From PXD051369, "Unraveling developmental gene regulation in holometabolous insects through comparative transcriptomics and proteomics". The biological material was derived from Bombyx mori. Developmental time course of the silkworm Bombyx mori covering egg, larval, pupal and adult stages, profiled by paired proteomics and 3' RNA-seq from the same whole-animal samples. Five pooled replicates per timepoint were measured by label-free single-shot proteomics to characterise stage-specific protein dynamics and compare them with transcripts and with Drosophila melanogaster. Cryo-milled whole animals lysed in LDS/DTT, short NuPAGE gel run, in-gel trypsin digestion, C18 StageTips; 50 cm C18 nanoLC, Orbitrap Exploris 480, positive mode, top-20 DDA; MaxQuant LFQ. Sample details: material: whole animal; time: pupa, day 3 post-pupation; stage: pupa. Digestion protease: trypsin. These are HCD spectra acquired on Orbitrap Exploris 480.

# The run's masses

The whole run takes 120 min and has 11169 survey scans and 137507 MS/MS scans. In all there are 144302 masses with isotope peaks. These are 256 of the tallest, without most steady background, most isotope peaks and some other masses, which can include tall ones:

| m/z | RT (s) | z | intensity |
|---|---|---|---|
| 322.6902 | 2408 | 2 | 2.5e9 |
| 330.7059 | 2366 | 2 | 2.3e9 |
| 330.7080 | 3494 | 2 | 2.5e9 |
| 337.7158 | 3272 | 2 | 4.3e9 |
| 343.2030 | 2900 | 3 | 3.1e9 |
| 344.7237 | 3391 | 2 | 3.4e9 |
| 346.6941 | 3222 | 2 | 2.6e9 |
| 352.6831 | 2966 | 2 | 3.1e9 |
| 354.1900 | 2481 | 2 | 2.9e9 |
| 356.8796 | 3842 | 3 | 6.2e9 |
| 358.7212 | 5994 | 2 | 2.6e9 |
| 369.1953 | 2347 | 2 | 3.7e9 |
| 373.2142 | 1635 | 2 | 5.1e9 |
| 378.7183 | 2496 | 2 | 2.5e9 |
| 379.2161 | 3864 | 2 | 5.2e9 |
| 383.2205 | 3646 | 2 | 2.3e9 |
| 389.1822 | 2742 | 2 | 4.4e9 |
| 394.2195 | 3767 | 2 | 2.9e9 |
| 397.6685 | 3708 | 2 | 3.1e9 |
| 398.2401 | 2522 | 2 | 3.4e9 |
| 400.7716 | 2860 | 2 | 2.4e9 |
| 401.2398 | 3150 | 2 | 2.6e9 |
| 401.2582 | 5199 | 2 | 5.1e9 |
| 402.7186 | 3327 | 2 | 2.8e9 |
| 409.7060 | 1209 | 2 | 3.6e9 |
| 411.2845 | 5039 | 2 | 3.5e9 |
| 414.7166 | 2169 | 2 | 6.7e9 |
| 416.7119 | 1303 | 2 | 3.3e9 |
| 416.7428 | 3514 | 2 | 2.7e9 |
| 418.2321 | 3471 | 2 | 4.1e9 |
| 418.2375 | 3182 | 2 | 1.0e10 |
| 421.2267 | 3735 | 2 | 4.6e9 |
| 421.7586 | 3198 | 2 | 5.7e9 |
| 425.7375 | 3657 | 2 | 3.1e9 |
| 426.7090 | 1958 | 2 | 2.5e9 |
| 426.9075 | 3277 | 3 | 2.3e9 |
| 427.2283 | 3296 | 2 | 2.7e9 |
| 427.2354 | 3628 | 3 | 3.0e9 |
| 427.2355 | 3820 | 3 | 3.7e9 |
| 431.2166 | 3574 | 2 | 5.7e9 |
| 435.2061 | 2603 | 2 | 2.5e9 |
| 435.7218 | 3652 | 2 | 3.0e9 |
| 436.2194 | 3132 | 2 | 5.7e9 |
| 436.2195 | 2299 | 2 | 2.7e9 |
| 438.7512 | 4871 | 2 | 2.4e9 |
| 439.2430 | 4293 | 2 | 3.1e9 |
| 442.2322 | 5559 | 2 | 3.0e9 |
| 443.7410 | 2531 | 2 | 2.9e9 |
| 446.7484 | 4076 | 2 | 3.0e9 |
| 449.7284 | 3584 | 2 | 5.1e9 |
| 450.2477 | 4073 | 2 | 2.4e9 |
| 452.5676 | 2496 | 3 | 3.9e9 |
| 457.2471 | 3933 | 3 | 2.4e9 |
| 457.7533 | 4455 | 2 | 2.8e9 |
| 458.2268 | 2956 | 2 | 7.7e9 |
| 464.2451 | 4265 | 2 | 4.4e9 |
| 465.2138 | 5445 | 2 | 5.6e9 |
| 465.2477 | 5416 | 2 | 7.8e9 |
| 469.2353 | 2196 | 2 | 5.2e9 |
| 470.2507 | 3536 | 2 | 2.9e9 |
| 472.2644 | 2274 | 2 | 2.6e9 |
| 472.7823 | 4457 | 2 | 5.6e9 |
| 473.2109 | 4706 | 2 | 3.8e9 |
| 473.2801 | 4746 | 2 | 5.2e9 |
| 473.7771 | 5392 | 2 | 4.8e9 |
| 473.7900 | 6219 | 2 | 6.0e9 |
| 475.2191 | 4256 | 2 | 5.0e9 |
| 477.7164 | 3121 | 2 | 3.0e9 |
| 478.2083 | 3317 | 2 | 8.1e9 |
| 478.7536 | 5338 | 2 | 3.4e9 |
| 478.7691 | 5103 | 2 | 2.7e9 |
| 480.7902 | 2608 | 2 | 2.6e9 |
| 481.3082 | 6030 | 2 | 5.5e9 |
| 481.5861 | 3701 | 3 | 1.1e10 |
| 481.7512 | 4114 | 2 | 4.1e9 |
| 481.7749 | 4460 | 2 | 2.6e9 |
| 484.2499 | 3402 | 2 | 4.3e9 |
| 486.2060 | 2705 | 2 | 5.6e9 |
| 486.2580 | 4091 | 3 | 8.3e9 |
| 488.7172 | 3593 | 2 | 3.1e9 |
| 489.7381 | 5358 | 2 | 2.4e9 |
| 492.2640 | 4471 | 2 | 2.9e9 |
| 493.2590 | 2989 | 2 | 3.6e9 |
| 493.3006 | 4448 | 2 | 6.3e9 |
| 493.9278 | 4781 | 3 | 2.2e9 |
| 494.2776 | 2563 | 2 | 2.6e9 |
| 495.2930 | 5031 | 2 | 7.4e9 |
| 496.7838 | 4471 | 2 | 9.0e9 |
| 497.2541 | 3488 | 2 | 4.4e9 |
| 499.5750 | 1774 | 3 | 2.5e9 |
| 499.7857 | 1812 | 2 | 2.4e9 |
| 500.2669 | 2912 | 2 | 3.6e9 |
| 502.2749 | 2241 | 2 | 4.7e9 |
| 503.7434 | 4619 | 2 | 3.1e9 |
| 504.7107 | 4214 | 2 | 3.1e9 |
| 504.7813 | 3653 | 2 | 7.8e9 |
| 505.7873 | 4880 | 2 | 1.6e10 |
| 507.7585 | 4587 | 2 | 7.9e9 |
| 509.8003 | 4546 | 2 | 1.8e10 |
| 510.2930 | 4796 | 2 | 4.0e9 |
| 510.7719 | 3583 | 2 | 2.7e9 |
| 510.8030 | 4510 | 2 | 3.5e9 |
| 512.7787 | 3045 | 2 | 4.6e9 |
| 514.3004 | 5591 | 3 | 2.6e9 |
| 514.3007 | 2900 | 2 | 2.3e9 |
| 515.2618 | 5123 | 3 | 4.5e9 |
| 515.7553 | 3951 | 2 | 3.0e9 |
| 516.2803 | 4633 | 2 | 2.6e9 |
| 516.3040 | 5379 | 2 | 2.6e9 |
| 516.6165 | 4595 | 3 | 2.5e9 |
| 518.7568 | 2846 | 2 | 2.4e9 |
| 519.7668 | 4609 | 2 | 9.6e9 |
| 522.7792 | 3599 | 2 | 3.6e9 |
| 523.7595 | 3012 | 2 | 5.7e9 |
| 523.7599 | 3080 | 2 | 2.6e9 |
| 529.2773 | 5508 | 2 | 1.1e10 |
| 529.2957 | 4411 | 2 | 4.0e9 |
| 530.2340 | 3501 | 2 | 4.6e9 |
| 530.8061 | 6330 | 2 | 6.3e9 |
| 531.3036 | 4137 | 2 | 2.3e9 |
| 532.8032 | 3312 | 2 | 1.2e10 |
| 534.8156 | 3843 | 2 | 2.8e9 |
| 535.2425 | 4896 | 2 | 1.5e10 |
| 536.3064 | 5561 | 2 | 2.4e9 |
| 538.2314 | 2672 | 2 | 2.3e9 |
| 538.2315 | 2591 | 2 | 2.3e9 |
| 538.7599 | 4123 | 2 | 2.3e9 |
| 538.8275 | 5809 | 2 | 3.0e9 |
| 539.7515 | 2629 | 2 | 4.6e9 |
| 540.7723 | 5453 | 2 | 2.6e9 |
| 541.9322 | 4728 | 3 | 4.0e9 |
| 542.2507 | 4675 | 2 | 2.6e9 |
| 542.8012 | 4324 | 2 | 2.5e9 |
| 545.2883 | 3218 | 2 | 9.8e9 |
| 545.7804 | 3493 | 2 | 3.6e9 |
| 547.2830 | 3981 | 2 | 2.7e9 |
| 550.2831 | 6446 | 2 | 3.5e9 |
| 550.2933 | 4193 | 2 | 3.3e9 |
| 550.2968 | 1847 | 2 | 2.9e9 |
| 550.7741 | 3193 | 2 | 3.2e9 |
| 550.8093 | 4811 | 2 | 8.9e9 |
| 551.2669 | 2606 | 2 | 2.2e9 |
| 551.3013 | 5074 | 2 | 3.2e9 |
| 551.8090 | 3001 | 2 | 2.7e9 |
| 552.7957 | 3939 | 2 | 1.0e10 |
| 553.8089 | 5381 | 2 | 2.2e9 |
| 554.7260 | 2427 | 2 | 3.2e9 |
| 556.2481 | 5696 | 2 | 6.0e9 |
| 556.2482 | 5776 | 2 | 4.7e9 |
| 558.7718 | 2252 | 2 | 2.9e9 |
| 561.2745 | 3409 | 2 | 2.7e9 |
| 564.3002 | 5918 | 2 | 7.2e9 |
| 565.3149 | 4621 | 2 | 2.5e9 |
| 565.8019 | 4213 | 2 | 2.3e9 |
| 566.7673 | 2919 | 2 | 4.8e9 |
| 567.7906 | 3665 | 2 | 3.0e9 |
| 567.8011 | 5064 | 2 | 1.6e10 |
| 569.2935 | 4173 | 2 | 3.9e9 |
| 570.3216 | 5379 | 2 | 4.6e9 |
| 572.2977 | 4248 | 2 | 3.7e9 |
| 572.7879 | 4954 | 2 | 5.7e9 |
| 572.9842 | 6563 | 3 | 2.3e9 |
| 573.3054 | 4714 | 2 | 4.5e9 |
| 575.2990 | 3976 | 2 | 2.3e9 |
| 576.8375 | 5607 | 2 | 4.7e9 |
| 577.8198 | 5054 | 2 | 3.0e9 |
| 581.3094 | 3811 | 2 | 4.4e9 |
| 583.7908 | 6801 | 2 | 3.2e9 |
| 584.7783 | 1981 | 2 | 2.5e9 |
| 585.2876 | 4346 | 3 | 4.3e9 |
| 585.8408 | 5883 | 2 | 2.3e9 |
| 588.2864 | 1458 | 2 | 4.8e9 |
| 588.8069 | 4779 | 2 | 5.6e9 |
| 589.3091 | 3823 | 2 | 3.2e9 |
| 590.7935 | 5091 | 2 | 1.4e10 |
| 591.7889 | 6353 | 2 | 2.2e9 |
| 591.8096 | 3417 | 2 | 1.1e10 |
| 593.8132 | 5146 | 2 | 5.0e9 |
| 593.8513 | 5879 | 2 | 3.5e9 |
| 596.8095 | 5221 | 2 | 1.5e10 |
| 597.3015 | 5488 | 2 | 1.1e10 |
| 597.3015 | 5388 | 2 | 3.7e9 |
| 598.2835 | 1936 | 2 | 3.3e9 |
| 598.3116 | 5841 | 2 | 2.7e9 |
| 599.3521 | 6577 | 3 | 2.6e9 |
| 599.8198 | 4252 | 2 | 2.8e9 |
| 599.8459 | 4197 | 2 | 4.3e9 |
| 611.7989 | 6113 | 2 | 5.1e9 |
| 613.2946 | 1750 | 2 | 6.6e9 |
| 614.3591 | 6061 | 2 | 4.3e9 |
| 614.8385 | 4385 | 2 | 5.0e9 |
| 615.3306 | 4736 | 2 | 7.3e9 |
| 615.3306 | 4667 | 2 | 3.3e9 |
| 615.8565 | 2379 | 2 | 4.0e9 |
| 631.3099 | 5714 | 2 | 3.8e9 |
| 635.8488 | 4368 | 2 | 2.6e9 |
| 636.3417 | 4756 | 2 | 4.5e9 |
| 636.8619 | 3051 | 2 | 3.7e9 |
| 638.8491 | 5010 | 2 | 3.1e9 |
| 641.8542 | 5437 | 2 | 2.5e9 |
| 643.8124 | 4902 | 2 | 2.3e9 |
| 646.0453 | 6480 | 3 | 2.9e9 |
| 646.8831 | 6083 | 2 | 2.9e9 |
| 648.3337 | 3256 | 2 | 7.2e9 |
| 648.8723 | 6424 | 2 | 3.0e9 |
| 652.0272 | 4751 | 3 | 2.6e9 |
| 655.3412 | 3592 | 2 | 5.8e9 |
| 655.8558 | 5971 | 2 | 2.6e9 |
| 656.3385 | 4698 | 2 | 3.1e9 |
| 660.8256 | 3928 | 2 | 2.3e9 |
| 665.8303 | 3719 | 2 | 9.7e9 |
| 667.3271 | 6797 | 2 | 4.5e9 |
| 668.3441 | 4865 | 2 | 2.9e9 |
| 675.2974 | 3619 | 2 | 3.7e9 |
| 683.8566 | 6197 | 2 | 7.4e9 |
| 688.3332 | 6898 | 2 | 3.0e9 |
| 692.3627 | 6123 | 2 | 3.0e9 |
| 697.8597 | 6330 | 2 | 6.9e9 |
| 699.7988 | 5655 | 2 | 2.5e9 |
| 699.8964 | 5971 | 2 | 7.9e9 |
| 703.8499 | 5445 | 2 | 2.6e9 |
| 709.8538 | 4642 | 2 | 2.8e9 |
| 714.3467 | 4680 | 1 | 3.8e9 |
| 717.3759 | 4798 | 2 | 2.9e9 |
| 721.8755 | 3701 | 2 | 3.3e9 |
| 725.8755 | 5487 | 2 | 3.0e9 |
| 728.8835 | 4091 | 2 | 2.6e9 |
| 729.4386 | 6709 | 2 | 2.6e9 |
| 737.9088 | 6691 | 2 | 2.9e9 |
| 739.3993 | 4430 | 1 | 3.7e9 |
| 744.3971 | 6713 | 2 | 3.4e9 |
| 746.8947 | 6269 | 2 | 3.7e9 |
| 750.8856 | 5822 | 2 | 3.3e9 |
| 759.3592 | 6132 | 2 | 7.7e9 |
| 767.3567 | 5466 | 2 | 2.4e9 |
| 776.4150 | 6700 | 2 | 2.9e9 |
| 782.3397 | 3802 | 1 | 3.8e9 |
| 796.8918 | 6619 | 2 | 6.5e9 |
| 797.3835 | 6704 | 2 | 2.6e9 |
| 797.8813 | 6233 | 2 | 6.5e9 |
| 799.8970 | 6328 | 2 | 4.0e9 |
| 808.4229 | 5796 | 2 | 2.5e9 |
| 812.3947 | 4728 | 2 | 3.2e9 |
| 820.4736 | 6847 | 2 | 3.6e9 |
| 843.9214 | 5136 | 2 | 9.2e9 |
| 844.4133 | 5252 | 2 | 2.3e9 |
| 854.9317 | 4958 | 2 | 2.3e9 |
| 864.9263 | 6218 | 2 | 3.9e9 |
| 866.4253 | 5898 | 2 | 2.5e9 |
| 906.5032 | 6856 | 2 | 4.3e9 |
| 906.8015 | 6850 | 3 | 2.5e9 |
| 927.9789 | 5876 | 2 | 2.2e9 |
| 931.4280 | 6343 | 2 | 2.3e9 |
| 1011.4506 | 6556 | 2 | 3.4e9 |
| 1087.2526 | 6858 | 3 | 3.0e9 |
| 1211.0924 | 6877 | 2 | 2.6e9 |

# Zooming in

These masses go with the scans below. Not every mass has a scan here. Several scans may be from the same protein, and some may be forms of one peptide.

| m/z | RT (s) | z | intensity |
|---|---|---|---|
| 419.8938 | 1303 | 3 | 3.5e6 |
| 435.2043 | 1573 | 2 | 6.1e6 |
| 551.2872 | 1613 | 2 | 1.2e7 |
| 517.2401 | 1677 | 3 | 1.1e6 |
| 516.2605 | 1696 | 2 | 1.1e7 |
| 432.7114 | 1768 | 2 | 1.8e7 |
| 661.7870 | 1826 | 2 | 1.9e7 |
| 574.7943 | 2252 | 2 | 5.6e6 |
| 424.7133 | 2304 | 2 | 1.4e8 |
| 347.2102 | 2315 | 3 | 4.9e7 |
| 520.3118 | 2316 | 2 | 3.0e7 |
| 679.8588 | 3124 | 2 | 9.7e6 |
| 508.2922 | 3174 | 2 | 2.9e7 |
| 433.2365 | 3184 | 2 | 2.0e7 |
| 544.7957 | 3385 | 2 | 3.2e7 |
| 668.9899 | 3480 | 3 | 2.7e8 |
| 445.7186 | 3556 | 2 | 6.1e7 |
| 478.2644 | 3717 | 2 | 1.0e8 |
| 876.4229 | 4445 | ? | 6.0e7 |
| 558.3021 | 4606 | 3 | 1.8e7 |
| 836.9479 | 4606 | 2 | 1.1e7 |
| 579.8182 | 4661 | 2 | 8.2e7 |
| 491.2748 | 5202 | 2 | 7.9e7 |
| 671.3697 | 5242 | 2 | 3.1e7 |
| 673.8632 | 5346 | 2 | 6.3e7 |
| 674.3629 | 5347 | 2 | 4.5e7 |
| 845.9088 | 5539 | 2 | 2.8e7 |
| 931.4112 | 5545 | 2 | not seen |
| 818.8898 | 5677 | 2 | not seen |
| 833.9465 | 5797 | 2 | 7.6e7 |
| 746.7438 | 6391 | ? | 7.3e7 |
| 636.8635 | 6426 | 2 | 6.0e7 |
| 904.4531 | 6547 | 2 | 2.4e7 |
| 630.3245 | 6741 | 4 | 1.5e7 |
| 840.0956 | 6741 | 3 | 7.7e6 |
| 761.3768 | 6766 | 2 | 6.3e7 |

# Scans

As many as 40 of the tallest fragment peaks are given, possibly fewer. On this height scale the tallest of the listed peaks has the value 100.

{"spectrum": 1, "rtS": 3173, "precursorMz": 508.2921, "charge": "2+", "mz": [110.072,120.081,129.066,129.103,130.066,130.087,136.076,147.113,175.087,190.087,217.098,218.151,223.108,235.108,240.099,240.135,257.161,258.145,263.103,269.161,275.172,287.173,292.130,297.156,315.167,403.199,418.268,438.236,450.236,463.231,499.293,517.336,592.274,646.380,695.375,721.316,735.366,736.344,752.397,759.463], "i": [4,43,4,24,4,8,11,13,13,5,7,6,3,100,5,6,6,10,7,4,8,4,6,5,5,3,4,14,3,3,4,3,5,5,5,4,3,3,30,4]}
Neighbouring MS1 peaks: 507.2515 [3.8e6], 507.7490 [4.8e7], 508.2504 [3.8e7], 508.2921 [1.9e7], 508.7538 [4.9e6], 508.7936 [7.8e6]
Peak labels:
y1: 147.113
y2: 218.151
y4: 418.268
y5: 517.336
y6: 646.380
y7: 759.463
y1-H2O: 129.103
y1-NH3: 130.087
b2-NH3: 240.099
precursor-H2O²⁺: 499.293
Shortlist:
- QQIEVSIAK	highly likely, 90%
From: Nesprin-1 (A0A8R2LZD3)

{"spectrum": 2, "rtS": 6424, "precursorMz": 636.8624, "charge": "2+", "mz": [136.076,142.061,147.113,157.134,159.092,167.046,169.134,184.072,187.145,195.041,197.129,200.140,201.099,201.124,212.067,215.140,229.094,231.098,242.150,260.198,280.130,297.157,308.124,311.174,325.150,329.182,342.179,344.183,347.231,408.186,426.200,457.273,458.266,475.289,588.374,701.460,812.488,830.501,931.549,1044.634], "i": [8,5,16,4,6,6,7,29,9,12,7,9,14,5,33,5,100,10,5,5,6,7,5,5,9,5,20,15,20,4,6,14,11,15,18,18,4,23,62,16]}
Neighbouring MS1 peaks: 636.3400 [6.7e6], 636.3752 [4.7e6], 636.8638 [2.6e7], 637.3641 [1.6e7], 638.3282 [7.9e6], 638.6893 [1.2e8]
Peak labels:
y1: 147.113
y2: 260.198
y3: 347.231
y4: 475.289
y5: 588.374
y6: 701.460
y7: 830.501
y8: 931.549
y9: 1044.634
b2: 229.094
b3: 342.179
y4-NH3: 458.266
y7-H2O: 812.488
b2-NH3: 212.067
b3-NH3: 325.150
b4-NH3: 426.200
a2: 201.099
int. IT-CO: 187.145
int. IT-H2O: 197.129
int. SL: 201.124
int. IT: 215.140
int. TE: 231.098
int. LQ: 242.150
int. NIT-H2O: 311.174
int. NIT: 329.182
int. ITE: 344.183
Shortlist:
- NNITELLQSLK	almost certain, 99%
From: Nesprin-1 (A0A8R2LZD3)

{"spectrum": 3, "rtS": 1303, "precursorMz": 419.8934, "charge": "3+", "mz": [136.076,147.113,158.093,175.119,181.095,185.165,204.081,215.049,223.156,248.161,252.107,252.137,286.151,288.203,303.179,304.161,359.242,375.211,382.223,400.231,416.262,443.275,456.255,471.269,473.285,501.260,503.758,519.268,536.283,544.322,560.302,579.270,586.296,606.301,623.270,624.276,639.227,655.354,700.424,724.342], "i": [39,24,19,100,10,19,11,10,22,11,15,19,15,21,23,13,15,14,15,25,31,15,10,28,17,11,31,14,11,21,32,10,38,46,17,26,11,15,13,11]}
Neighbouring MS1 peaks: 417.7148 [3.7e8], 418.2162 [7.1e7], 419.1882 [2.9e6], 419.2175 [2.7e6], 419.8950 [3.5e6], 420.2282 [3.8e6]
Peak labels:
y1: 175.119
y2: 303.179
y3: 416.262
y4: 544.322
b4: 400.231
b5: 471.269
b6: 586.296
y1-NH3: 158.093
y2-NH3: 286.151
y5-NH3: 655.354
b4-H2O: 382.223
a5: 443.275
Shortlist:
- RAATADQQLQR	almost certain, 99%
From: Nesprin-1 (A0A8R2LZD3)

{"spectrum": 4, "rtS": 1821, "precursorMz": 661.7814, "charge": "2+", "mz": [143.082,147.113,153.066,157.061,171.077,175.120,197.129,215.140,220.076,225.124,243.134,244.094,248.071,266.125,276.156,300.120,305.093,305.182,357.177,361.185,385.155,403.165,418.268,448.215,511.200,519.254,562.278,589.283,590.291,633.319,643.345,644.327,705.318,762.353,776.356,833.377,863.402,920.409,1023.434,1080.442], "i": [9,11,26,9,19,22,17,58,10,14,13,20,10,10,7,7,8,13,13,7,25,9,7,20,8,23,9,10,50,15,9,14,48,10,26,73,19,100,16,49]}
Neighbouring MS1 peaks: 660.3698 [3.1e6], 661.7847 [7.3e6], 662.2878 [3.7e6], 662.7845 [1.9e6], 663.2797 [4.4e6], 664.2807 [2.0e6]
Peak labels:
y1: 175.120
y3: 361.185
y4: 448.215
y5: 519.254
y6: 590.291
y7: 705.318
y8: 776.356
y9: 833.377
y10: 920.409
y11: 1080.442
b2: 243.134
b3: 403.165
b2-H2O: 225.124
b3-H2O: 385.155
a2: 215.140
int. AA: 143.082
int. C[+57.0215]S-CO: 220.076
int. GAD: 244.094
int. C[+57.0215]S: 248.071
int. C[+57.0215]SG: 305.093
Shortlist:
- ELC[+57.0215]SGADAASGER	highly likely, 90%
From: Nesprin-1 (A0A8R2LZD3)

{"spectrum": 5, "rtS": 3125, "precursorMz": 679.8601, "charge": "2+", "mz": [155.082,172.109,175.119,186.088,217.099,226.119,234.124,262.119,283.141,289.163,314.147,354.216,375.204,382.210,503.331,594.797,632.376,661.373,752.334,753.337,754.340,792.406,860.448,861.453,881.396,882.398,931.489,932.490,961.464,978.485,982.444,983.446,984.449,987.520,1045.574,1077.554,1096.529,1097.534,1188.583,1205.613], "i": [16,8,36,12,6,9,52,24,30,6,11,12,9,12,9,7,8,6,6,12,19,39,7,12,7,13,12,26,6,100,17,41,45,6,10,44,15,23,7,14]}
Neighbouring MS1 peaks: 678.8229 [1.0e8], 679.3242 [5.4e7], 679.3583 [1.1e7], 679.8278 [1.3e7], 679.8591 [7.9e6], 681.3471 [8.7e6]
Peak labels:
y1: 175.119
y8: 860.448
y9: 931.489
b2: 186.088
b3: 314.147
y8 iso1: 861.453
y9 iso1: 932.490
Shortlist:
- GQQIAAEGTVIDR at M+1	more likely than not, 65%
From: Nesprin-1 (A0A8R2LZD3), if the peptide is right

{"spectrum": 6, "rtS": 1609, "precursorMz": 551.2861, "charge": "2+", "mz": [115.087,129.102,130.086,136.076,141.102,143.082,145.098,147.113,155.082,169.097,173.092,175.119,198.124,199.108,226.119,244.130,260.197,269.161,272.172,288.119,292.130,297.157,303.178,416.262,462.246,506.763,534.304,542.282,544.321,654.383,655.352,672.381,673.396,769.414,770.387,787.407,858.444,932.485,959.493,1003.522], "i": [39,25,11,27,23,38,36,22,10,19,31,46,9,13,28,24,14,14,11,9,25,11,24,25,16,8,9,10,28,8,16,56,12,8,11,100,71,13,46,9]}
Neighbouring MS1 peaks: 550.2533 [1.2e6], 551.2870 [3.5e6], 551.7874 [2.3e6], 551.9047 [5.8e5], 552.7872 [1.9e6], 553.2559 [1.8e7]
Compared with scan 3, the neutral mass is about 156.10 Da lighter. Recurring here: that scan's y1, y2, y3 and y4. Shifted by that mass: that scan's b4 to 244.130 (b3 here).
Peak labels:
y1: 175.119
y2: 303.178
y3: 416.262
y4: 544.321
y5: 672.381
y6: 787.407
y7: 858.444
y8: 959.493
b2: 143.082
b3: 244.130
y5-NH3: 655.352
y6-NH3: 770.387
y9-H2O²⁺: 506.763
b3-H2O: 226.119
b4-H2O: 297.157
a2: 115.087
precursor-H2O²⁺: 542.282
int. AT-CO: 145.098
int. AT-H2O: 155.082
int. AT: 173.092
int. TAD: 288.119
Shortlist:
- AATADQQLQR	almost certain, 99%
From: Nesprin-1 (A0A8R2LZD3)

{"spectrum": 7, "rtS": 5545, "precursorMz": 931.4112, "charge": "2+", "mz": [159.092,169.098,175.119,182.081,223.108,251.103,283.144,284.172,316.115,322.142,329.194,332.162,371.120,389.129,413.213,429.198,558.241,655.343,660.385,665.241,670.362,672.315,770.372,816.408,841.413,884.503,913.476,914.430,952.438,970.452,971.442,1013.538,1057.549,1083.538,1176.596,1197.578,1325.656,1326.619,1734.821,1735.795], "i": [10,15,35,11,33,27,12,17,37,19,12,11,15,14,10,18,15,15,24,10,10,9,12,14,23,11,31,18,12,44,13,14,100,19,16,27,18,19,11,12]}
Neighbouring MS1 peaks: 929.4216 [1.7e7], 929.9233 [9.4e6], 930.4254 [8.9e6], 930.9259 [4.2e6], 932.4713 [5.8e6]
Peak labels:
y2: 284.172
y3: 413.213
y5: 655.343
y6: 770.372
y7: 841.413
y8: 970.452
y9: 1083.538
y10: 1197.578
y11: 1326.619
b4: 389.129
b6: 665.241
y8-H2O: 952.438
b4-H2O: 371.120
int. EAD: 316.115
int. IEAD: 429.198
Shortlist:
- N[+0.9840]GTDFENIEADLEEHK	highly likely, 95%
From: Nesprin-1 (A0A8R2LZD3)

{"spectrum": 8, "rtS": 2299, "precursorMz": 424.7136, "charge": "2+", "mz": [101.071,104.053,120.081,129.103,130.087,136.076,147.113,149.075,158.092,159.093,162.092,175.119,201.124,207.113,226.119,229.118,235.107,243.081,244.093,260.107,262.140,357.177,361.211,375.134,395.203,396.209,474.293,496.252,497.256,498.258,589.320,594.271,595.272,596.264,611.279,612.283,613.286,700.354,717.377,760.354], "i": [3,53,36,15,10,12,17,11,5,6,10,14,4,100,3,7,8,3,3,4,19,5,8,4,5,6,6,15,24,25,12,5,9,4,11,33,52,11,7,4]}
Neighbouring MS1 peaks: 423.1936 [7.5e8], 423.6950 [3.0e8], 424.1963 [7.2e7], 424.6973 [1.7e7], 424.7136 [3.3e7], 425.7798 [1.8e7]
Peak labels:
y1: 147.113
y2: 262.140
y3: 361.211
y4: 474.293
y5: 589.320
y6: 717.377
b2: 260.107
b3: 375.134
y1-H2O: 129.103
y1-NH3: 130.087
y6-NH3: 700.354
b2-NH3: 243.081
int. QDI: 357.177
imm. Q: 101.071
imm. M: 104.053
Shortlist:
- MQDIVDK	about even, 50%
- MQDLVDK	about even, 50%
Mass alone cannot separate the I and L versions.
From: Nesprin-1 (A0A8R2LZD3)

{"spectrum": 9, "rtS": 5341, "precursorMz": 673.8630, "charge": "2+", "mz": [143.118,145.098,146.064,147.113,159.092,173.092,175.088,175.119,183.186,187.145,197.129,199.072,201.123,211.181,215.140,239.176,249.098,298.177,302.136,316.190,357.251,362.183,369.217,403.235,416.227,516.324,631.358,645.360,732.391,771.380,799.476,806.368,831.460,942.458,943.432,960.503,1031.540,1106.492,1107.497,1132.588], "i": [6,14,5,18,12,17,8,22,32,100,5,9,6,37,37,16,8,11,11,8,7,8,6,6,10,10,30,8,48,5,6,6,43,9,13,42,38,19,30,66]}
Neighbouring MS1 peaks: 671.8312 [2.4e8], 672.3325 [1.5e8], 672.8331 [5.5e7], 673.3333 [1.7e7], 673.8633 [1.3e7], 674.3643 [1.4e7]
Peak labels:
y1: 175.119
y3: 403.235
y5: 645.360
y6: 732.391
y7: 831.460
y8: 960.503
y9: 1031.540
y10: 1132.588
b2: 215.140
b3: 316.190
b2-H2O: 197.129
b3-H2O: 298.177
b4-H2O: 369.217
a2: 187.145
int. TA-CO: 145.098
int. TA: 173.092
int. TAE: 302.136
Shortlist:
- TLTAEVSELVER	almost certain, 99%
From: Nesprin-1 (A0A8R2LZD3)

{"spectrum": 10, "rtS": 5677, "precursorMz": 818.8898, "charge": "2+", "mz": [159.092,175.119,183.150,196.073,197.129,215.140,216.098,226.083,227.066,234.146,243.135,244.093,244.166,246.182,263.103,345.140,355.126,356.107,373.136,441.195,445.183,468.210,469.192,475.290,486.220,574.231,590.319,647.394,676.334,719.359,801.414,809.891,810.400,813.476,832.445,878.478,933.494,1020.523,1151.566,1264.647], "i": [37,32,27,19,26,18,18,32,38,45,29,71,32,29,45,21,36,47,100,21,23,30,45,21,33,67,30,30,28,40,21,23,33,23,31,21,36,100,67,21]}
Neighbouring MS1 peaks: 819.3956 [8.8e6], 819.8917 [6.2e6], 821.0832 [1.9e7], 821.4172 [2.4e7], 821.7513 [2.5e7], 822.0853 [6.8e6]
Peak labels:
y2: 234.146
y4: 475.290
y5: 590.319
y6: 719.359
y7: 832.445
y8: 933.494
y9: 1020.523
y10: 1151.566
y11: 1264.647
b2: 244.093
b3: 373.136
b4: 486.220
b2-H2O: 226.083
b2-NH3: 227.066
b3-H2O: 355.126
b3-NH3: 356.107
b4-H2O: 468.210
b4-NH3: 469.192
a2: 216.098
a3: 345.140
precursor-H2O²⁺: 809.891
int. TI-H2O: 197.129
int. TI: 215.140
int. EL: 243.135
Shortlist:
- QDELMSTIEDQISK	almost certain, 99%
From: Nesprin-1 (A0A8R2LZD3)

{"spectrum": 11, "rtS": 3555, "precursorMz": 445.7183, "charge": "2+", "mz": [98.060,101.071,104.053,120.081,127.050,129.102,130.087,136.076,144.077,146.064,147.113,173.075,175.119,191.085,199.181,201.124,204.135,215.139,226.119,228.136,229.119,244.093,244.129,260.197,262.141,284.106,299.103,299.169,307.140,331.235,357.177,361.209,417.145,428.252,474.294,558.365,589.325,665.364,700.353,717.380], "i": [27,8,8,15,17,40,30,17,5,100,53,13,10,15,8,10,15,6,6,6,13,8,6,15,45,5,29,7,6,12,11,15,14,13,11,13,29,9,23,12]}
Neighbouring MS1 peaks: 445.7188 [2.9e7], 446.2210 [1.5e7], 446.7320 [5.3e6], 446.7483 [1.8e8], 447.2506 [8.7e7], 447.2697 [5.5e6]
Peak labels:
y1: 147.113
y2: 262.141
y3: 361.209
y4: 474.294
y5: 589.325
y6: 717.380
b3: 417.145
y1-H2O: 129.102
y1-NH3: 130.087
y2-H2O: 244.129
y6-NH3: 700.353
b2-H2O: 284.106
a1: 146.064
int. DI-CO: 201.124
int. DI: 229.119
int. QD: 244.093
int. QDI: 357.177
imm. Q: 101.071
imm. M: 104.053
Shortlist:
- [+26.0157]-M[+15.9949]QDIVDK	about even, 45%
- [+26.0157]-M[+15.9949]QDLVDK	about even, 45%
Mass alone cannot separate the I and L versions.
From: Nesprin-1 (A0A8R2LZD3)

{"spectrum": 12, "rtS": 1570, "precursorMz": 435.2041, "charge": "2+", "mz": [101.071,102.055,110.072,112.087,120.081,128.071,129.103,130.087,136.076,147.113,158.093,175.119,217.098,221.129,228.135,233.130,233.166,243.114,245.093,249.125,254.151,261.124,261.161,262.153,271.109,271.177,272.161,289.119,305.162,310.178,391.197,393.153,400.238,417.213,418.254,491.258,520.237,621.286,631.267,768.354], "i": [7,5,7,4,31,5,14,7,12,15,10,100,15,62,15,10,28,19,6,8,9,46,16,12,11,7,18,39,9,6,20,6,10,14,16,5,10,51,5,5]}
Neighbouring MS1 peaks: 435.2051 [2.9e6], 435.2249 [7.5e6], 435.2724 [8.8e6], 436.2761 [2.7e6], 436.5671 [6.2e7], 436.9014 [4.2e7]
Peak labels:
y1: 175.119
y2: 262.153
y3: 391.197
y4: 520.237
y5: 621.286
y6: 768.354
b2: 249.125
y1-NH3: 158.093
a2: 221.129
imm. E: 102.055
imm. R-NH3: 112.087
imm. F: 120.081
Shortlist:
- TFTEESR	almost certain, 99%
From: Nesprin-1 (A0A8R2LZD3)

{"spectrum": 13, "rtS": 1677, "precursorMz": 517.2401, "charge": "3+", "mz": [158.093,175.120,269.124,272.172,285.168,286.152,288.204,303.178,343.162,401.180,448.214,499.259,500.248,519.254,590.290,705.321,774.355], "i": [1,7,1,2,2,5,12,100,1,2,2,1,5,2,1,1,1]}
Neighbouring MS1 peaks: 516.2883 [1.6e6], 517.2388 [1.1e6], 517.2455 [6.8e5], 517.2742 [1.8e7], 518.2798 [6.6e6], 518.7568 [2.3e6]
Relative to scan 4, this peptide measures about 227.15 Da heavier. Shared peaks include that scan's y1, y4, y5, y6 and y7.
Peak labels:
y1: 175.120
y4: 448.214
y5: 519.254
y6: 590.290
y7: 705.321
b7: 774.355
y1-NH3: 158.093
y2-H2O: 286.152
Shortlist:
- ARELC[+57.0215]SGADAASGER	highly likely, 90%
From: Nesprin-1 (A0A8R2LZD3)

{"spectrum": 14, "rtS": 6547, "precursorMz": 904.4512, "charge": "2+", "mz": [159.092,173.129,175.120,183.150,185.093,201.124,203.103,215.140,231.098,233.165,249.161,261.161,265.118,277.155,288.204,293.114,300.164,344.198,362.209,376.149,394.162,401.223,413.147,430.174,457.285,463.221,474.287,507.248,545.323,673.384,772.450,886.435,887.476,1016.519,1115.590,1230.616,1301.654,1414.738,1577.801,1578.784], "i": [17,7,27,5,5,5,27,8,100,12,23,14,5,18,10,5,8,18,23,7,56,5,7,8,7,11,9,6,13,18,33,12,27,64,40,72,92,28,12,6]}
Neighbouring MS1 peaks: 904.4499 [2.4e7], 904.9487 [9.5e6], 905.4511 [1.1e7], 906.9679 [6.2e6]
Peak labels:
y1: 175.120
y2: 288.204
y3: 474.287
y4: 545.323
y5: 673.384
y6: 772.450
y7: 887.476
y8: 1016.519
y9: 1115.590
y10: 1230.616
y11: 1301.654
y12: 1414.738
y13: 1577.801
b2: 231.098
b3: 394.162
b4: 507.248
b3-H2O: 376.149
a2: 203.103
int. YL-CO: 249.161
int. EY-CO: 265.118
int. YL: 277.155
int. EY: 293.114
int. YLAD: 463.221
imm. W: 159.092
Shortlist:
- TEYLADVEDVQAWIR	almost certain, 99%
From: Nesprin-1 (A0A8R2LZD3)

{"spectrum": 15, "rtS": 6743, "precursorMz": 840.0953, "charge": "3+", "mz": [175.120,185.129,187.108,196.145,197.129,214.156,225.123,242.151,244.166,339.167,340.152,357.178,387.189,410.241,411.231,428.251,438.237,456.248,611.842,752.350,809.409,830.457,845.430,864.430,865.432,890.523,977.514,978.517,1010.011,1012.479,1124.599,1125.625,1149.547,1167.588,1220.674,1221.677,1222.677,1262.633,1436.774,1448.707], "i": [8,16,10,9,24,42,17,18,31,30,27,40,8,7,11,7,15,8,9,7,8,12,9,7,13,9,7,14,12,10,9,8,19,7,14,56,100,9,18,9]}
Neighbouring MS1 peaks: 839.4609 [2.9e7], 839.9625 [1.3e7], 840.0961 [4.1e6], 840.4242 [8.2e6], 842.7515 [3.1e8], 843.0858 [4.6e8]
Peak labels:
y1: 175.120
y9: 1012.479
y10: 1149.547
y11: 1262.633
y12: 1448.707
y14²⁺: 845.430
y17²⁺: 1010.011
y20²⁺: 1167.588
b2: 185.129
b4: 387.189
y8-H2O: 865.432
a3: 244.166
int. AAV: 242.151
Shortlist:
- LASDLSEILQWLHENEAAVHSR	highly likely, 90%
From: Nesprin-1 (A0A8R2LZD3)

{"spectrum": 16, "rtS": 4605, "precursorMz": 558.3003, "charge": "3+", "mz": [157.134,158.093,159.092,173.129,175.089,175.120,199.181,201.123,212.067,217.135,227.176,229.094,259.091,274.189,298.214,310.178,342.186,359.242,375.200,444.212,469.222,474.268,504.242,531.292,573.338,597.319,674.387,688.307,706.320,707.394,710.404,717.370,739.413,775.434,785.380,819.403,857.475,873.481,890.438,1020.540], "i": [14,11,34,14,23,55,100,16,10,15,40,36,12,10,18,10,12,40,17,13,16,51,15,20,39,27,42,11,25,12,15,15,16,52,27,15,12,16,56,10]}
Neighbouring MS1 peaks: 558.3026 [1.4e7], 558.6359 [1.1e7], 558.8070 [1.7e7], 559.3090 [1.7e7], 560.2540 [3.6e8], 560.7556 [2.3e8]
Peak labels:
y1: 175.120
y3: 359.242
y4: 474.268
y5: 573.338
y6: 674.387
y7: 775.434
b2: 229.094
b7: 785.380
y1-NH3: 158.093
b2-NH3: 212.067
int. KDEA: 444.212
Shortlist:
- NNIKDEAITTVDALR	almost certain, 99%
From: Nesprin-1 (A0A8R2LZD3)

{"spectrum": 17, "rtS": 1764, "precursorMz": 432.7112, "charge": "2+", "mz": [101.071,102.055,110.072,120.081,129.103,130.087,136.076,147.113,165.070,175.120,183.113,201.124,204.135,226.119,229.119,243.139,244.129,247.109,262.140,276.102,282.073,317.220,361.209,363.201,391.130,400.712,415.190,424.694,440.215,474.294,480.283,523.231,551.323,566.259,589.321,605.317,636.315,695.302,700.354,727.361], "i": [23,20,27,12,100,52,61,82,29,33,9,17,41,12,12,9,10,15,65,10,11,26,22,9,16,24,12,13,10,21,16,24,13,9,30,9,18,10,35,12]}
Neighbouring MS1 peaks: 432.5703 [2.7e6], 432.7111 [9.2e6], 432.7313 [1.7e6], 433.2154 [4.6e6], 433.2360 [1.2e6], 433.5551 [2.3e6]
Peak labels:
y1: 147.113
y2: 262.140
y3: 361.209
y4: 474.294
y5: 589.321
b2: 276.102
b3: 391.130
y1-H2O: 129.103
y1-NH3: 130.087
y2-H2O: 244.129
y6-NH3: 700.354
b4-CH4SO: 440.215
precursor-CH4SO²⁺: 400.712
imm. Q: 101.071
Shortlist:
- M[+15.9949]QDIVDK	about even, 50%
- M[+15.9949]QDLVDK	about even, 50%
Mass alone cannot separate the I and L versions.
From: Nesprin-1 (A0A8R2LZD3)

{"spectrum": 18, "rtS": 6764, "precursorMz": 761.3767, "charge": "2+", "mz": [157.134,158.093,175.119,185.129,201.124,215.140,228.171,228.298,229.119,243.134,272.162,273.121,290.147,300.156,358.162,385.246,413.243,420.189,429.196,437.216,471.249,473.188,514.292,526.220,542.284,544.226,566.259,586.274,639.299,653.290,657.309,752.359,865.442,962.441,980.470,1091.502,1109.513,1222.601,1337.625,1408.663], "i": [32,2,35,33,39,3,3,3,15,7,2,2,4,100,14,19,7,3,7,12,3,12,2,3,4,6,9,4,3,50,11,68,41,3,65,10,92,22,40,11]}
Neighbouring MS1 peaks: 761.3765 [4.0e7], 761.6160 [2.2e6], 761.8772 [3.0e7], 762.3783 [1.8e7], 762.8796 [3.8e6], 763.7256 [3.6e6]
Peak labels:
y1: 175.119
y2: 290.147
y3: 437.216
y4: 566.259
y5: 653.290
y6: 752.359
y7: 865.442
y8: 980.470
y9: 1109.513
y10: 1222.601
y11: 1337.625
y12: 1408.663
b2: 185.129
b3: 300.156
b4: 413.243
b5: 542.284
b6: 657.309
y1-NH3: 158.093
y2-NH3: 273.121
y3-NH3: 420.189
y9-H2O: 1091.502
b6-H2O: 639.299
a2: 157.134
a3: 272.162
a4: 385.246
a5: 514.292
int. DI-CO: 201.124
int. IE-CO: 215.140
int. DI: 229.119
int. IE: 243.134
int. DIE: 358.162
int. ADIE: 429.196
int. IEDI: 471.249
int. DIED: 473.188
Shortlist:
- LADIEDIVSEFDR	almost certain, 99%
From: Nesprin-1 (A0A8R2LZD3)

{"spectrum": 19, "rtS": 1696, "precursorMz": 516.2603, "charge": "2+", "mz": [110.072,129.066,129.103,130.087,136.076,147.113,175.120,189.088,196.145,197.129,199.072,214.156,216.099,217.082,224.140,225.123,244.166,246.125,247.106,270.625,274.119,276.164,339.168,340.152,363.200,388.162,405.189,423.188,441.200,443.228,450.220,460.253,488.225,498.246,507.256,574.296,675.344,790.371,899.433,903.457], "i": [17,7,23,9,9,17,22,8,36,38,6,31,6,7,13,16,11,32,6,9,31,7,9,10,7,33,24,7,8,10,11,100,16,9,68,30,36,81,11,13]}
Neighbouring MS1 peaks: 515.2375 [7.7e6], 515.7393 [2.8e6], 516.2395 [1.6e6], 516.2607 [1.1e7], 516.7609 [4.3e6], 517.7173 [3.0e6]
Peak labels:
y1: 175.120
y3: 363.200
y4: 460.253
y5: 574.296
y6: 675.344
y7: 790.371
y8: 903.457
y4-NH3: 443.228
b2-H2O: 224.140
b2-NH3: 225.123
b3-H2O: 339.168
b3-NH3: 340.152
b4-NH3: 441.200
a2: 214.156
precursor-H2O²⁺: 507.256
int. ST: 189.088
int. DT-H2O: 199.072
int. TN: 216.099
int. DT: 217.082
Shortlist:
- QLDTNPSTR	almost certain, 99%
From: Nesprin-1 (A0A8R2LZD3)

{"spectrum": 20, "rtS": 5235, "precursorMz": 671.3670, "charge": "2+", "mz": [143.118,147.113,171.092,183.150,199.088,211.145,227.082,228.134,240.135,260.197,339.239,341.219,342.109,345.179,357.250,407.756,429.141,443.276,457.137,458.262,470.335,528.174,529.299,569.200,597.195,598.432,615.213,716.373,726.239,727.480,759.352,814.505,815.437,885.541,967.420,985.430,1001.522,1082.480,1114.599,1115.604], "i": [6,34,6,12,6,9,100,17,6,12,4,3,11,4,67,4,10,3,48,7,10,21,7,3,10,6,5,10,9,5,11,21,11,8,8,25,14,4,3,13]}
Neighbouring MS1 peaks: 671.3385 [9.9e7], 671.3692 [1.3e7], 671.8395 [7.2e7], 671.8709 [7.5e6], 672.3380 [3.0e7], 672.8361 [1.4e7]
Peak labels:
y6: 716.373
y7: 815.437
y8: 1001.522
y9: 1114.599
b2: 228.134
b3: 341.219
Shortlist:
- LNIWVNEANIR	highly likely, 90%
From: Nesprin-1 (A0A8R2LZD3)

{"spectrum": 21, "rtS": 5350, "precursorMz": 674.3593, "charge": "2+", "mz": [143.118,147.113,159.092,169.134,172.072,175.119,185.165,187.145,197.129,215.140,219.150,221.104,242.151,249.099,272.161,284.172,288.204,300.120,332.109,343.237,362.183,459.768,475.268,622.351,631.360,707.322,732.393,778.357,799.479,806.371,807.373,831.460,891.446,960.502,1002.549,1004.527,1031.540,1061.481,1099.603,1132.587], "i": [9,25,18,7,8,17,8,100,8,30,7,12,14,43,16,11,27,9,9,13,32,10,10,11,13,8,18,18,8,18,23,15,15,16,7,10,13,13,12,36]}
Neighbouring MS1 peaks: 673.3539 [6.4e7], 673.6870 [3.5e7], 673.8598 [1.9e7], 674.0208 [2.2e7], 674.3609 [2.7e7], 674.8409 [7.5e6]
Peak labels:
y1: 175.119
y6: 732.393
y7: 831.460
y8: 960.502
y9: 1031.540
y10: 1132.587
b2: 215.140
b2-H2O: 197.129
a2: 187.145
Shortlist:
- TLTAEVSELVER at M+1	highly likely, 90%
From: Nesprin-1 (A0A8R2LZD3)

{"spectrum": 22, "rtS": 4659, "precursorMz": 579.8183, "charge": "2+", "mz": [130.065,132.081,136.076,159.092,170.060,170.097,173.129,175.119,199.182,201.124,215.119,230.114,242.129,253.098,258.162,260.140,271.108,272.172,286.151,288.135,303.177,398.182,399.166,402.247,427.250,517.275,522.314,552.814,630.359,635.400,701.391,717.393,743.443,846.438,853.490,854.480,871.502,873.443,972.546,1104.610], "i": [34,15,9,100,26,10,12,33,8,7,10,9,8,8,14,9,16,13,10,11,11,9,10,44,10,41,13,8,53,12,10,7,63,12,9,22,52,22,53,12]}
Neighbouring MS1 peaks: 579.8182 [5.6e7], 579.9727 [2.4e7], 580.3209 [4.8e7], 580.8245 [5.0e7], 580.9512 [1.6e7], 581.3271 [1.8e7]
Peak labels:
y1: 175.119
y2: 303.177
y3: 402.247
y4: 517.275
y5: 630.359
y6: 743.443
y7: 871.502
y8: 972.546
b2: 288.135
y2-NH3: 286.151
y7-H2O: 853.490
y7-NH3: 854.480
y7-H2O²⁺: 427.250
b3-H2O: 398.182
b3-NH3: 399.166
a2: 260.140
int. TQ: 230.114
imm. W: 159.092
Shortlist:
- WTQLLDVQR	almost certain, 99%
From: Nesprin-1 (A0A8R2LZD3)

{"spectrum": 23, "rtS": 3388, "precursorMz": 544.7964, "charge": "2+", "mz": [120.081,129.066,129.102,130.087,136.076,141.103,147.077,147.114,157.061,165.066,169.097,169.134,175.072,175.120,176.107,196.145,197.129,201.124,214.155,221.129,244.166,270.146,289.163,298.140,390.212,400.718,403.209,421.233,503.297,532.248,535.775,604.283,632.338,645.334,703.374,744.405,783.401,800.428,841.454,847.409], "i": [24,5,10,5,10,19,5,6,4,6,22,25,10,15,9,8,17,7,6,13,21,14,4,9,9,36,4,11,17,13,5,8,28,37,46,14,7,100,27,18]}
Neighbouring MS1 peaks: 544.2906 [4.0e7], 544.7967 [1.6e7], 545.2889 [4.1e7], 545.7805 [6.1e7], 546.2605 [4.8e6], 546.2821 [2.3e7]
Peak labels:
y1: 175.120
y2: 289.163
y3: 390.212
y4: 503.297
y5: 632.338
y6: 703.374
y7: 800.428
y7²⁺: 400.718
b2: 175.072
y7-NH3: 783.401
b2-H2O: 157.061
b3-H2O: 270.146
a2: 147.077
precursor-NH3²⁺: 535.775
int. PA-CO: 141.103
int. PA: 169.097
int. SL: 201.124
int. PAE: 298.140
Shortlist:
- SSLPAELTNR at M+1	highly likely, 90%
From: Nesprin-1 (A0A8R2LZD3)

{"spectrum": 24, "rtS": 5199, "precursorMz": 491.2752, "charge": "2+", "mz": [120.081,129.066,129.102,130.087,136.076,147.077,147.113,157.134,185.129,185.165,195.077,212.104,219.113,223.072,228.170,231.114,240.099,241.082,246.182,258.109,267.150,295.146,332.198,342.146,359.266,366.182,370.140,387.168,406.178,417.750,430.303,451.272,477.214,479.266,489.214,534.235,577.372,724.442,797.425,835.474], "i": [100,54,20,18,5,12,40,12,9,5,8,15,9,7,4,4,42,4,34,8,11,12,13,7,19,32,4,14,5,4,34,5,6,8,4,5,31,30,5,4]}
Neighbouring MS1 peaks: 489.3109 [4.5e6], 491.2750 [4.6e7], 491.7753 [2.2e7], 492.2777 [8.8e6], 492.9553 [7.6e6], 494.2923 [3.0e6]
Peak labels:
y1: 147.113
y2: 246.182
y3: 359.266
y4: 430.303
y5: 577.372
y6: 724.442
b2: 258.109
y1-H2O: 129.102
y1-NH3: 130.087
y2-H2O: 228.170
y7-NH3: 835.474
b2-H2O: 240.099
b2-NH3: 241.082
b3-H2O: 387.168
b4-H2O: 534.235
int. AL-CO: 157.134
int. AL: 185.129
int. FA: 219.113
int. FF-CO: 267.150
int. FF: 295.146
int. FAL: 332.198
int. FFA: 366.182
int. FFAL: 479.266
imm. F: 120.081
Shortlist:
- EQFFALVK	almost certain, 99%
From: Nesprin-1 (A0A8R2LZD3)

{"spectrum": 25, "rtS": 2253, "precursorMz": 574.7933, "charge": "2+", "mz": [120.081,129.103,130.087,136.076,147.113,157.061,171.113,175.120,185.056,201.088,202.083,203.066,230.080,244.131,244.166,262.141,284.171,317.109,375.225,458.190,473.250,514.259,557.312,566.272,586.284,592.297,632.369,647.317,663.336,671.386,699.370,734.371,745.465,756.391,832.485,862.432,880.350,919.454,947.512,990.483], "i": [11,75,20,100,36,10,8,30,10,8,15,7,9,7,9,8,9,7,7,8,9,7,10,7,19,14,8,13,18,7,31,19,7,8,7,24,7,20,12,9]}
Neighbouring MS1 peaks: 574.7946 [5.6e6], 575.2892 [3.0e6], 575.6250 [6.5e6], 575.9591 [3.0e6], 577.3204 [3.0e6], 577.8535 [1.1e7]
Peak labels:
y1: 147.113
y5: 632.369
y7: 832.485
y8: 947.512
b2: 202.083
b3: 317.109
y1-H2O: 129.103
y1-NH3: 130.087
b2-NH3: 185.056
precursor-NH3²⁺: 566.272
Shortlist:
- SNDSLEDKIK	more likely than not, 80%
From: Nesprin-1 (A0A8R2LZD3), if the peptide is right

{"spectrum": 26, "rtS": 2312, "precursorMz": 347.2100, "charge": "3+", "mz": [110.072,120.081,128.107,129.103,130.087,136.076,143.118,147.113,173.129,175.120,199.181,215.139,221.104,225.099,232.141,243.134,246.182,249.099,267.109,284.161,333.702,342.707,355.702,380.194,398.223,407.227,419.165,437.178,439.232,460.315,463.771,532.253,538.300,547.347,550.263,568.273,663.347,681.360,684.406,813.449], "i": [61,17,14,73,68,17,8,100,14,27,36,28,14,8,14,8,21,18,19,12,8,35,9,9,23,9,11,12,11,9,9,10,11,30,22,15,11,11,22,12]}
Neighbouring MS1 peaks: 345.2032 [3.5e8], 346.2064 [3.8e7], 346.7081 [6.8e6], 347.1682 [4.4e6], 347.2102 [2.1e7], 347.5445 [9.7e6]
Peak labels:
y1: 147.113
y2: 246.182
y4: 460.315
y5: 547.347
y6: 684.406
y6²⁺: 342.707
y7: 813.449
y7²⁺: 407.227
y8²⁺: 463.771
b6: 681.360
y1-H2O: 129.103
y1-NH3: 130.087
y6-H2O²⁺: 333.702
y7-H2O²⁺: 398.223
b6-H2O: 663.347
a2: 199.181
int. TL: 215.139
int. HS: 225.099
int. IE: 243.134
int. EH-H2O: 249.099
int. EH: 267.109
int. IEH: 380.194
int. HSTL: 439.232
imm. H: 110.072
Shortlist:
- LIEHSTLVK	almost certain, 99%
From: Nesprin-1 (A0A8R2LZD3)

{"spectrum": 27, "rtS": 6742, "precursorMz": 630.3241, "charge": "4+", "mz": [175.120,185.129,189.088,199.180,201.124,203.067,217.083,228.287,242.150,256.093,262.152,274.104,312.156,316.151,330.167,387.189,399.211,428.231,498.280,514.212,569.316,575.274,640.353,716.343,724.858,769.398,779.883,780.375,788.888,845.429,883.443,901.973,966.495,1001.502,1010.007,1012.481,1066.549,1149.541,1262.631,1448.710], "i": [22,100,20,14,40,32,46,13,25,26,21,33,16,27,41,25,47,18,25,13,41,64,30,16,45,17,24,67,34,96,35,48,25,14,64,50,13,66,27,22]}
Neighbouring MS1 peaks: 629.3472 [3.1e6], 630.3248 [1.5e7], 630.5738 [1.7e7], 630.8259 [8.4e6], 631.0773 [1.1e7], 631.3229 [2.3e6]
The same neutral mass as scan 15, in a different charge state and at about the same time. Shared peaks include scan 15's b4, y1, y9, y10, y11, y12, y14²⁺ and y17²⁺.
Peak labels:
y1: 175.120
y2: 262.152
y3: 399.211
y4: 498.280
y5: 569.316
y6: 640.353
y7: 769.398
y8: 883.443
y9: 1012.481
y10: 1149.541
y10²⁺: 575.274
y11: 1262.631
y12: 1448.710
y12²⁺: 724.858
y13²⁺: 788.888
y14²⁺: 845.429
y15²⁺: 901.973
y16²⁺: 966.495
y17²⁺: 1010.007
y18²⁺: 1066.549
b2: 185.129
b4: 387.189
b7: 716.343
y13-H2O²⁺: 779.883
y13-NH3²⁺: 780.375
y17-NH3²⁺: 1001.502
int. SE-CO: 189.088
int. LS: 201.124
int. SD: 203.067
int. SE: 217.083
int. LQ: 242.150
int. ASD-H2O: 256.093
int. ASD: 274.104
int. LSE-H2O: 312.156
int. SDL: 316.151
int. LSE: 330.167
int. LQW: 428.231
Shortlist:
- LASDLSEILQWLHENEAAVHSR	almost certain, 99%
From: Nesprin-1 (A0A8R2LZD3)

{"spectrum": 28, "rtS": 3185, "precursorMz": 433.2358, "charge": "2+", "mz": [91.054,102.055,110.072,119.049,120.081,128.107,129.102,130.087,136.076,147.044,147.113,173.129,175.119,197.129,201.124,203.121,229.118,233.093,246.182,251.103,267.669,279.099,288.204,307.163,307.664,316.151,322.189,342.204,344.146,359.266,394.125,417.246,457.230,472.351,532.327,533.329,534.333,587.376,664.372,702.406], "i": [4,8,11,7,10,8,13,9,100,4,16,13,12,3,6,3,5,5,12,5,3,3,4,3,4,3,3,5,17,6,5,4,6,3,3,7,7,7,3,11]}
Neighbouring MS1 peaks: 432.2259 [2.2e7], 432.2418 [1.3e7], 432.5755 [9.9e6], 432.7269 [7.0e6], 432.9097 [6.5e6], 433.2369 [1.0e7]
Peak labels:
y1: 147.113
y2: 246.182
y3: 359.266
y4: 472.351
y5: 587.376
y6: 702.406
b2: 279.099
b3: 394.125
y1-H2O: 129.102
y1-NH3: 130.087
a2: 251.103
int. DI-CO: 201.124
int. DI: 229.118
int. DII: 342.204
int. DDI: 344.146
int. DDII: 457.230
imm. Y: 136.076
Shortlist:
- YDDIIVK	almost certain, 99%
From: Nesprin-1 (A0A8R2LZD3)

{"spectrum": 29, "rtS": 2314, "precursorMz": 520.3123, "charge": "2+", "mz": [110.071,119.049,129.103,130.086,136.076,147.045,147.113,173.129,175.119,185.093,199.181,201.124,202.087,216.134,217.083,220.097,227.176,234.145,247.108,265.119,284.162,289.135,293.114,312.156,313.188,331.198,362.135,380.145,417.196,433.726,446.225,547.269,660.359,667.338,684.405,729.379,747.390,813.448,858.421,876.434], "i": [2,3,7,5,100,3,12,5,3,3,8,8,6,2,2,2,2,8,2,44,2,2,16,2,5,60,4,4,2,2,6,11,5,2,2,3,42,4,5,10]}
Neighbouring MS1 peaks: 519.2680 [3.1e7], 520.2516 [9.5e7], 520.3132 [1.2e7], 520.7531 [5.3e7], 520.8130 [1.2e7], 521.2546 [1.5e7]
Same neutral mass as scan 26, at another charge and at about the same time. Shared peaks include scan 26's y1, y6 and y7.
Peak labels:
y1: 147.113
y6: 684.405
y7: 813.448
b2: 227.176
y1-H2O: 129.103
y1-NH3: 130.086
a2: 199.181
imm. H: 110.071
Shortlist:
- LIEHSTLVK	highly likely, 90%
From: Nesprin-1 (A0A8R2LZD3)

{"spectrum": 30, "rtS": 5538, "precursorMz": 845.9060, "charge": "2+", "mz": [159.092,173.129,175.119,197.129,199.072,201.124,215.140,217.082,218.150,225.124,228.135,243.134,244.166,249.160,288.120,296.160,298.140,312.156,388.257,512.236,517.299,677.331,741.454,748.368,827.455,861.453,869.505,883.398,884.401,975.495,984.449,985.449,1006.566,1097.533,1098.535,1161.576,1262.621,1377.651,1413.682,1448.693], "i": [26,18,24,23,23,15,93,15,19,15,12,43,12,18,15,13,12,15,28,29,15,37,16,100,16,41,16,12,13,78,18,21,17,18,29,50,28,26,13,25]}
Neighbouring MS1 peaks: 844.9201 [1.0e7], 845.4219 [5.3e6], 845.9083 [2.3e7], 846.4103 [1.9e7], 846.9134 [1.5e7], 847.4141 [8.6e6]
Peak labels:
y2: 218.150
y4: 388.257
y5: 517.299
y6: 677.331
y7: 748.368
y8: 861.453
y9: 975.495
y10: 1161.576
y11: 1262.621
y12: 1377.651
y13: 1448.693
b2: 243.134
y2-NH3: 201.124
b2-H2O: 225.124
b3-H2O: 296.160
b5-H2O: 512.236
a2: 215.140
int. DT-H2O: 199.072
int. DT: 217.082
int. NI: 228.135
int. ADT: 288.120
imm. W: 159.092
Shortlist:
- ELADTWNIAC[+57.0215]EGLAK	highly likely, 90%
From: Nesprin-1 (A0A8R2LZD3)

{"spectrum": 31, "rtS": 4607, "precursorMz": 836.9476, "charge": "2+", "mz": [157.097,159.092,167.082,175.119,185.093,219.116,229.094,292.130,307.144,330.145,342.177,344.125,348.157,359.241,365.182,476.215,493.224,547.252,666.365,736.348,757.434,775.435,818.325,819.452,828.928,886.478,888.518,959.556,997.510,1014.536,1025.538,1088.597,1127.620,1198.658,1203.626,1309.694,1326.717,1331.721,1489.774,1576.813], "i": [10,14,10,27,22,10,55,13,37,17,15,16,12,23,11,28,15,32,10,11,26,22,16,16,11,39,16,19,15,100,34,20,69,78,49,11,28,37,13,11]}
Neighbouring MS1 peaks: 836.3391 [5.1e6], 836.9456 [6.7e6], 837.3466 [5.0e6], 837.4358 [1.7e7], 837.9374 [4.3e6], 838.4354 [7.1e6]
Same neutral mass as scan 16, at another charge and at about the same time. Recurring here: scan 16's b2, y1, y3 and y7.
Peak labels:
y1: 175.119
y3: 359.241
y7: 775.435
y8: 888.518
y9: 959.556
y10: 1088.597
y11: 1203.626
y12: 1331.721
y12²⁺: 666.365
b2: 229.094
b3: 342.177
Shortlist:
- NNIKDEAITTVDALR	almost certain, 99%
From: Nesprin-1 (A0A8R2LZD3)

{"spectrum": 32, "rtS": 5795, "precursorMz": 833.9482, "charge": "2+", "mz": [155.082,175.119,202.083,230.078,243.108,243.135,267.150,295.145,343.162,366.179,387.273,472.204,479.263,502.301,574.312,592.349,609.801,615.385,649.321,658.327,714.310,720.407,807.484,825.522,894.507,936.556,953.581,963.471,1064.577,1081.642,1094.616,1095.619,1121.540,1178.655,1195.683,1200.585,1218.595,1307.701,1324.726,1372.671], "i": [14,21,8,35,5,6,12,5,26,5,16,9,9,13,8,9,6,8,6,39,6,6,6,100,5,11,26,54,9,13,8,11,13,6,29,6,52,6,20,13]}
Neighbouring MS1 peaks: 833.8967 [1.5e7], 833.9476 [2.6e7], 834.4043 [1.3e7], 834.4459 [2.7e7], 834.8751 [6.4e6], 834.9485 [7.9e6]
Peak labels:
y1: 175.119
y3: 387.273
y4: 502.301
y5: 615.385
y7: 825.522
y8: 953.581
y9: 1081.642
y10: 1195.683
y11: 1324.726
b2: 230.078
b3: 343.162
b4: 472.204
b6: 714.310
y8-NH3: 936.556
y10-NH3: 1178.655
y11-NH3: 1307.701
a2: 202.083
int. NQ: 243.108
int. LE: 243.135
Shortlist:
- NDLENQQPLLDVIR	highly likely, 90%
From: Nesprin-1 (A0A8R2LZD3)
Another precursor seems to contribute: FFGPPGTPYEGGVWR (2+, m/z 833.91): b2 295.145, y5 574.312, y8 963.471, y10 1121.540, y11 1218.595, y13 1372.671

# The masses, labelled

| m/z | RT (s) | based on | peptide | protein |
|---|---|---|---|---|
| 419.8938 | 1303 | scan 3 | RAATADQQLQR | Nesprin-1 (A0A8R2LZD3) |
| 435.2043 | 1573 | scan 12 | TFTEESR | Nesprin-1 (A0A8R2LZD3) |
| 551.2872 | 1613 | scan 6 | AATADQQLQR | Nesprin-1 (A0A8R2LZD3) |
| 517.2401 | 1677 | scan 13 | ARELC[+57.0215]SGADAASGER | Nesprin-1 (A0A8R2LZD3) |
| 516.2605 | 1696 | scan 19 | QLDTNPSTR | Nesprin-1 (A0A8R2LZD3) |
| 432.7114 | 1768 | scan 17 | M[+15.9949]QDIVDK (I or L uncertain) | Nesprin-1 (A0A8R2LZD3) |
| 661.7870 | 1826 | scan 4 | ELC[+57.0215]SGADAASGER | Nesprin-1 (A0A8R2LZD3) |
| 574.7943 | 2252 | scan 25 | SNDSLEDKIK (uncertain) | Nesprin-1 (A0A8R2LZD3), if the peptide is right |
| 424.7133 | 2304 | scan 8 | MQDIVDK (I or L uncertain) | Nesprin-1 (A0A8R2LZD3) |
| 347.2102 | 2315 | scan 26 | LIEHSTLVK | Nesprin-1 (A0A8R2LZD3) |
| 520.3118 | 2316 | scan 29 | LIEHSTLVK | Nesprin-1 (A0A8R2LZD3) |
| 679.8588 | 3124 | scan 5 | GQQIAAEGTVIDR at M+1 (uncertain) | Nesprin-1 (A0A8R2LZD3), if the peptide is right |
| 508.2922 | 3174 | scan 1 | QQIEVSIAK | Nesprin-1 (A0A8R2LZD3) |
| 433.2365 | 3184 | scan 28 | YDDIIVK | Nesprin-1 (A0A8R2LZD3) |
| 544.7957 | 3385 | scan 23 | SSLPAELTNR at M+1 | Nesprin-1 (A0A8R2LZD3) |
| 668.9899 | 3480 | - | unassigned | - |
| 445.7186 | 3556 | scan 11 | [+26.0157]-M[+15.9949]QDIVDK (I or L uncertain) | Nesprin-1 (A0A8R2LZD3) |
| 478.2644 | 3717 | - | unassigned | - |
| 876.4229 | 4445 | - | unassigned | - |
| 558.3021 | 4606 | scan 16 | NNIKDEAITTVDALR | Nesprin-1 (A0A8R2LZD3) |
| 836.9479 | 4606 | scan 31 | NNIKDEAITTVDALR | Nesprin-1 (A0A8R2LZD3) |
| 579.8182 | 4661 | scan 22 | WTQLLDVQR | Nesprin-1 (A0A8R2LZD3) |
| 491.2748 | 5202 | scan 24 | EQFFALVK | Nesprin-1 (A0A8R2LZD3) |
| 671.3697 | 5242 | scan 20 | LNIWVNEANIR | Nesprin-1 (A0A8R2LZD3) |
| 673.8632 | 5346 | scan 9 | TLTAEVSELVER | Nesprin-1 (A0A8R2LZD3) |
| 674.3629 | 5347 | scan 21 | TLTAEVSELVER at M+1 | Nesprin-1 (A0A8R2LZD3) |
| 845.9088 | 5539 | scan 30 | ELADTWNIAC[+57.0215]EGLAK | Nesprin-1 (A0A8R2LZD3) |
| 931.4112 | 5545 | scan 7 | N[+0.9840]GTDFENIEADLEEHK | Nesprin-1 (A0A8R2LZD3) |
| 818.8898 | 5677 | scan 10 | QDELMSTIEDQISK | Nesprin-1 (A0A8R2LZD3) |
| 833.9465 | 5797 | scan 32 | NDLENQQPLLDVIR | Nesprin-1 (A0A8R2LZD3) |
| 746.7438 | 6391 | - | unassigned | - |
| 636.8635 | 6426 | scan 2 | NNITELLQSLK | Nesprin-1 (A0A8R2LZD3) |
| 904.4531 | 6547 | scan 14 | TEYLADVEDVQAWIR | Nesprin-1 (A0A8R2LZD3) |
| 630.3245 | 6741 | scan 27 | LASDLSEILQWLHENEAAVHSR | Nesprin-1 (A0A8R2LZD3) |
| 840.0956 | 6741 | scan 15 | LASDLSEILQWLHENEAAVHSR | Nesprin-1 (A0A8R2LZD3) |
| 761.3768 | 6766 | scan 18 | LADIEDIVSEFDR | Nesprin-1 (A0A8R2LZD3) |

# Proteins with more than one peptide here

- Scans 1, 2, 3, 4, 6, 7, 8, 9, 10, 11, 12, 13, 14, 15, 16, 17, 18, 19, 20, 21, 22, 23, 24, 26, 27, 28, 29, 30, 31 and 32: 24 peptides of Nesprin-1 (A0A8R2LZD3). These scans cover residues 6878-6891, 6900-6907, 6937-6943, 6971-6981, 7008-7029, 7043-7051, 7089-7098, 7119-7129, 7135-7150, 7168-7174, 7236-7250, 7261-7274, 7277-7291, 7298-7332, 7347-7355, 7426-7438, 7448-7456, 7473-7484, 7487-7493 and 7537-7551 of its 16957 residues. Scans 5 and 25 may belong here too.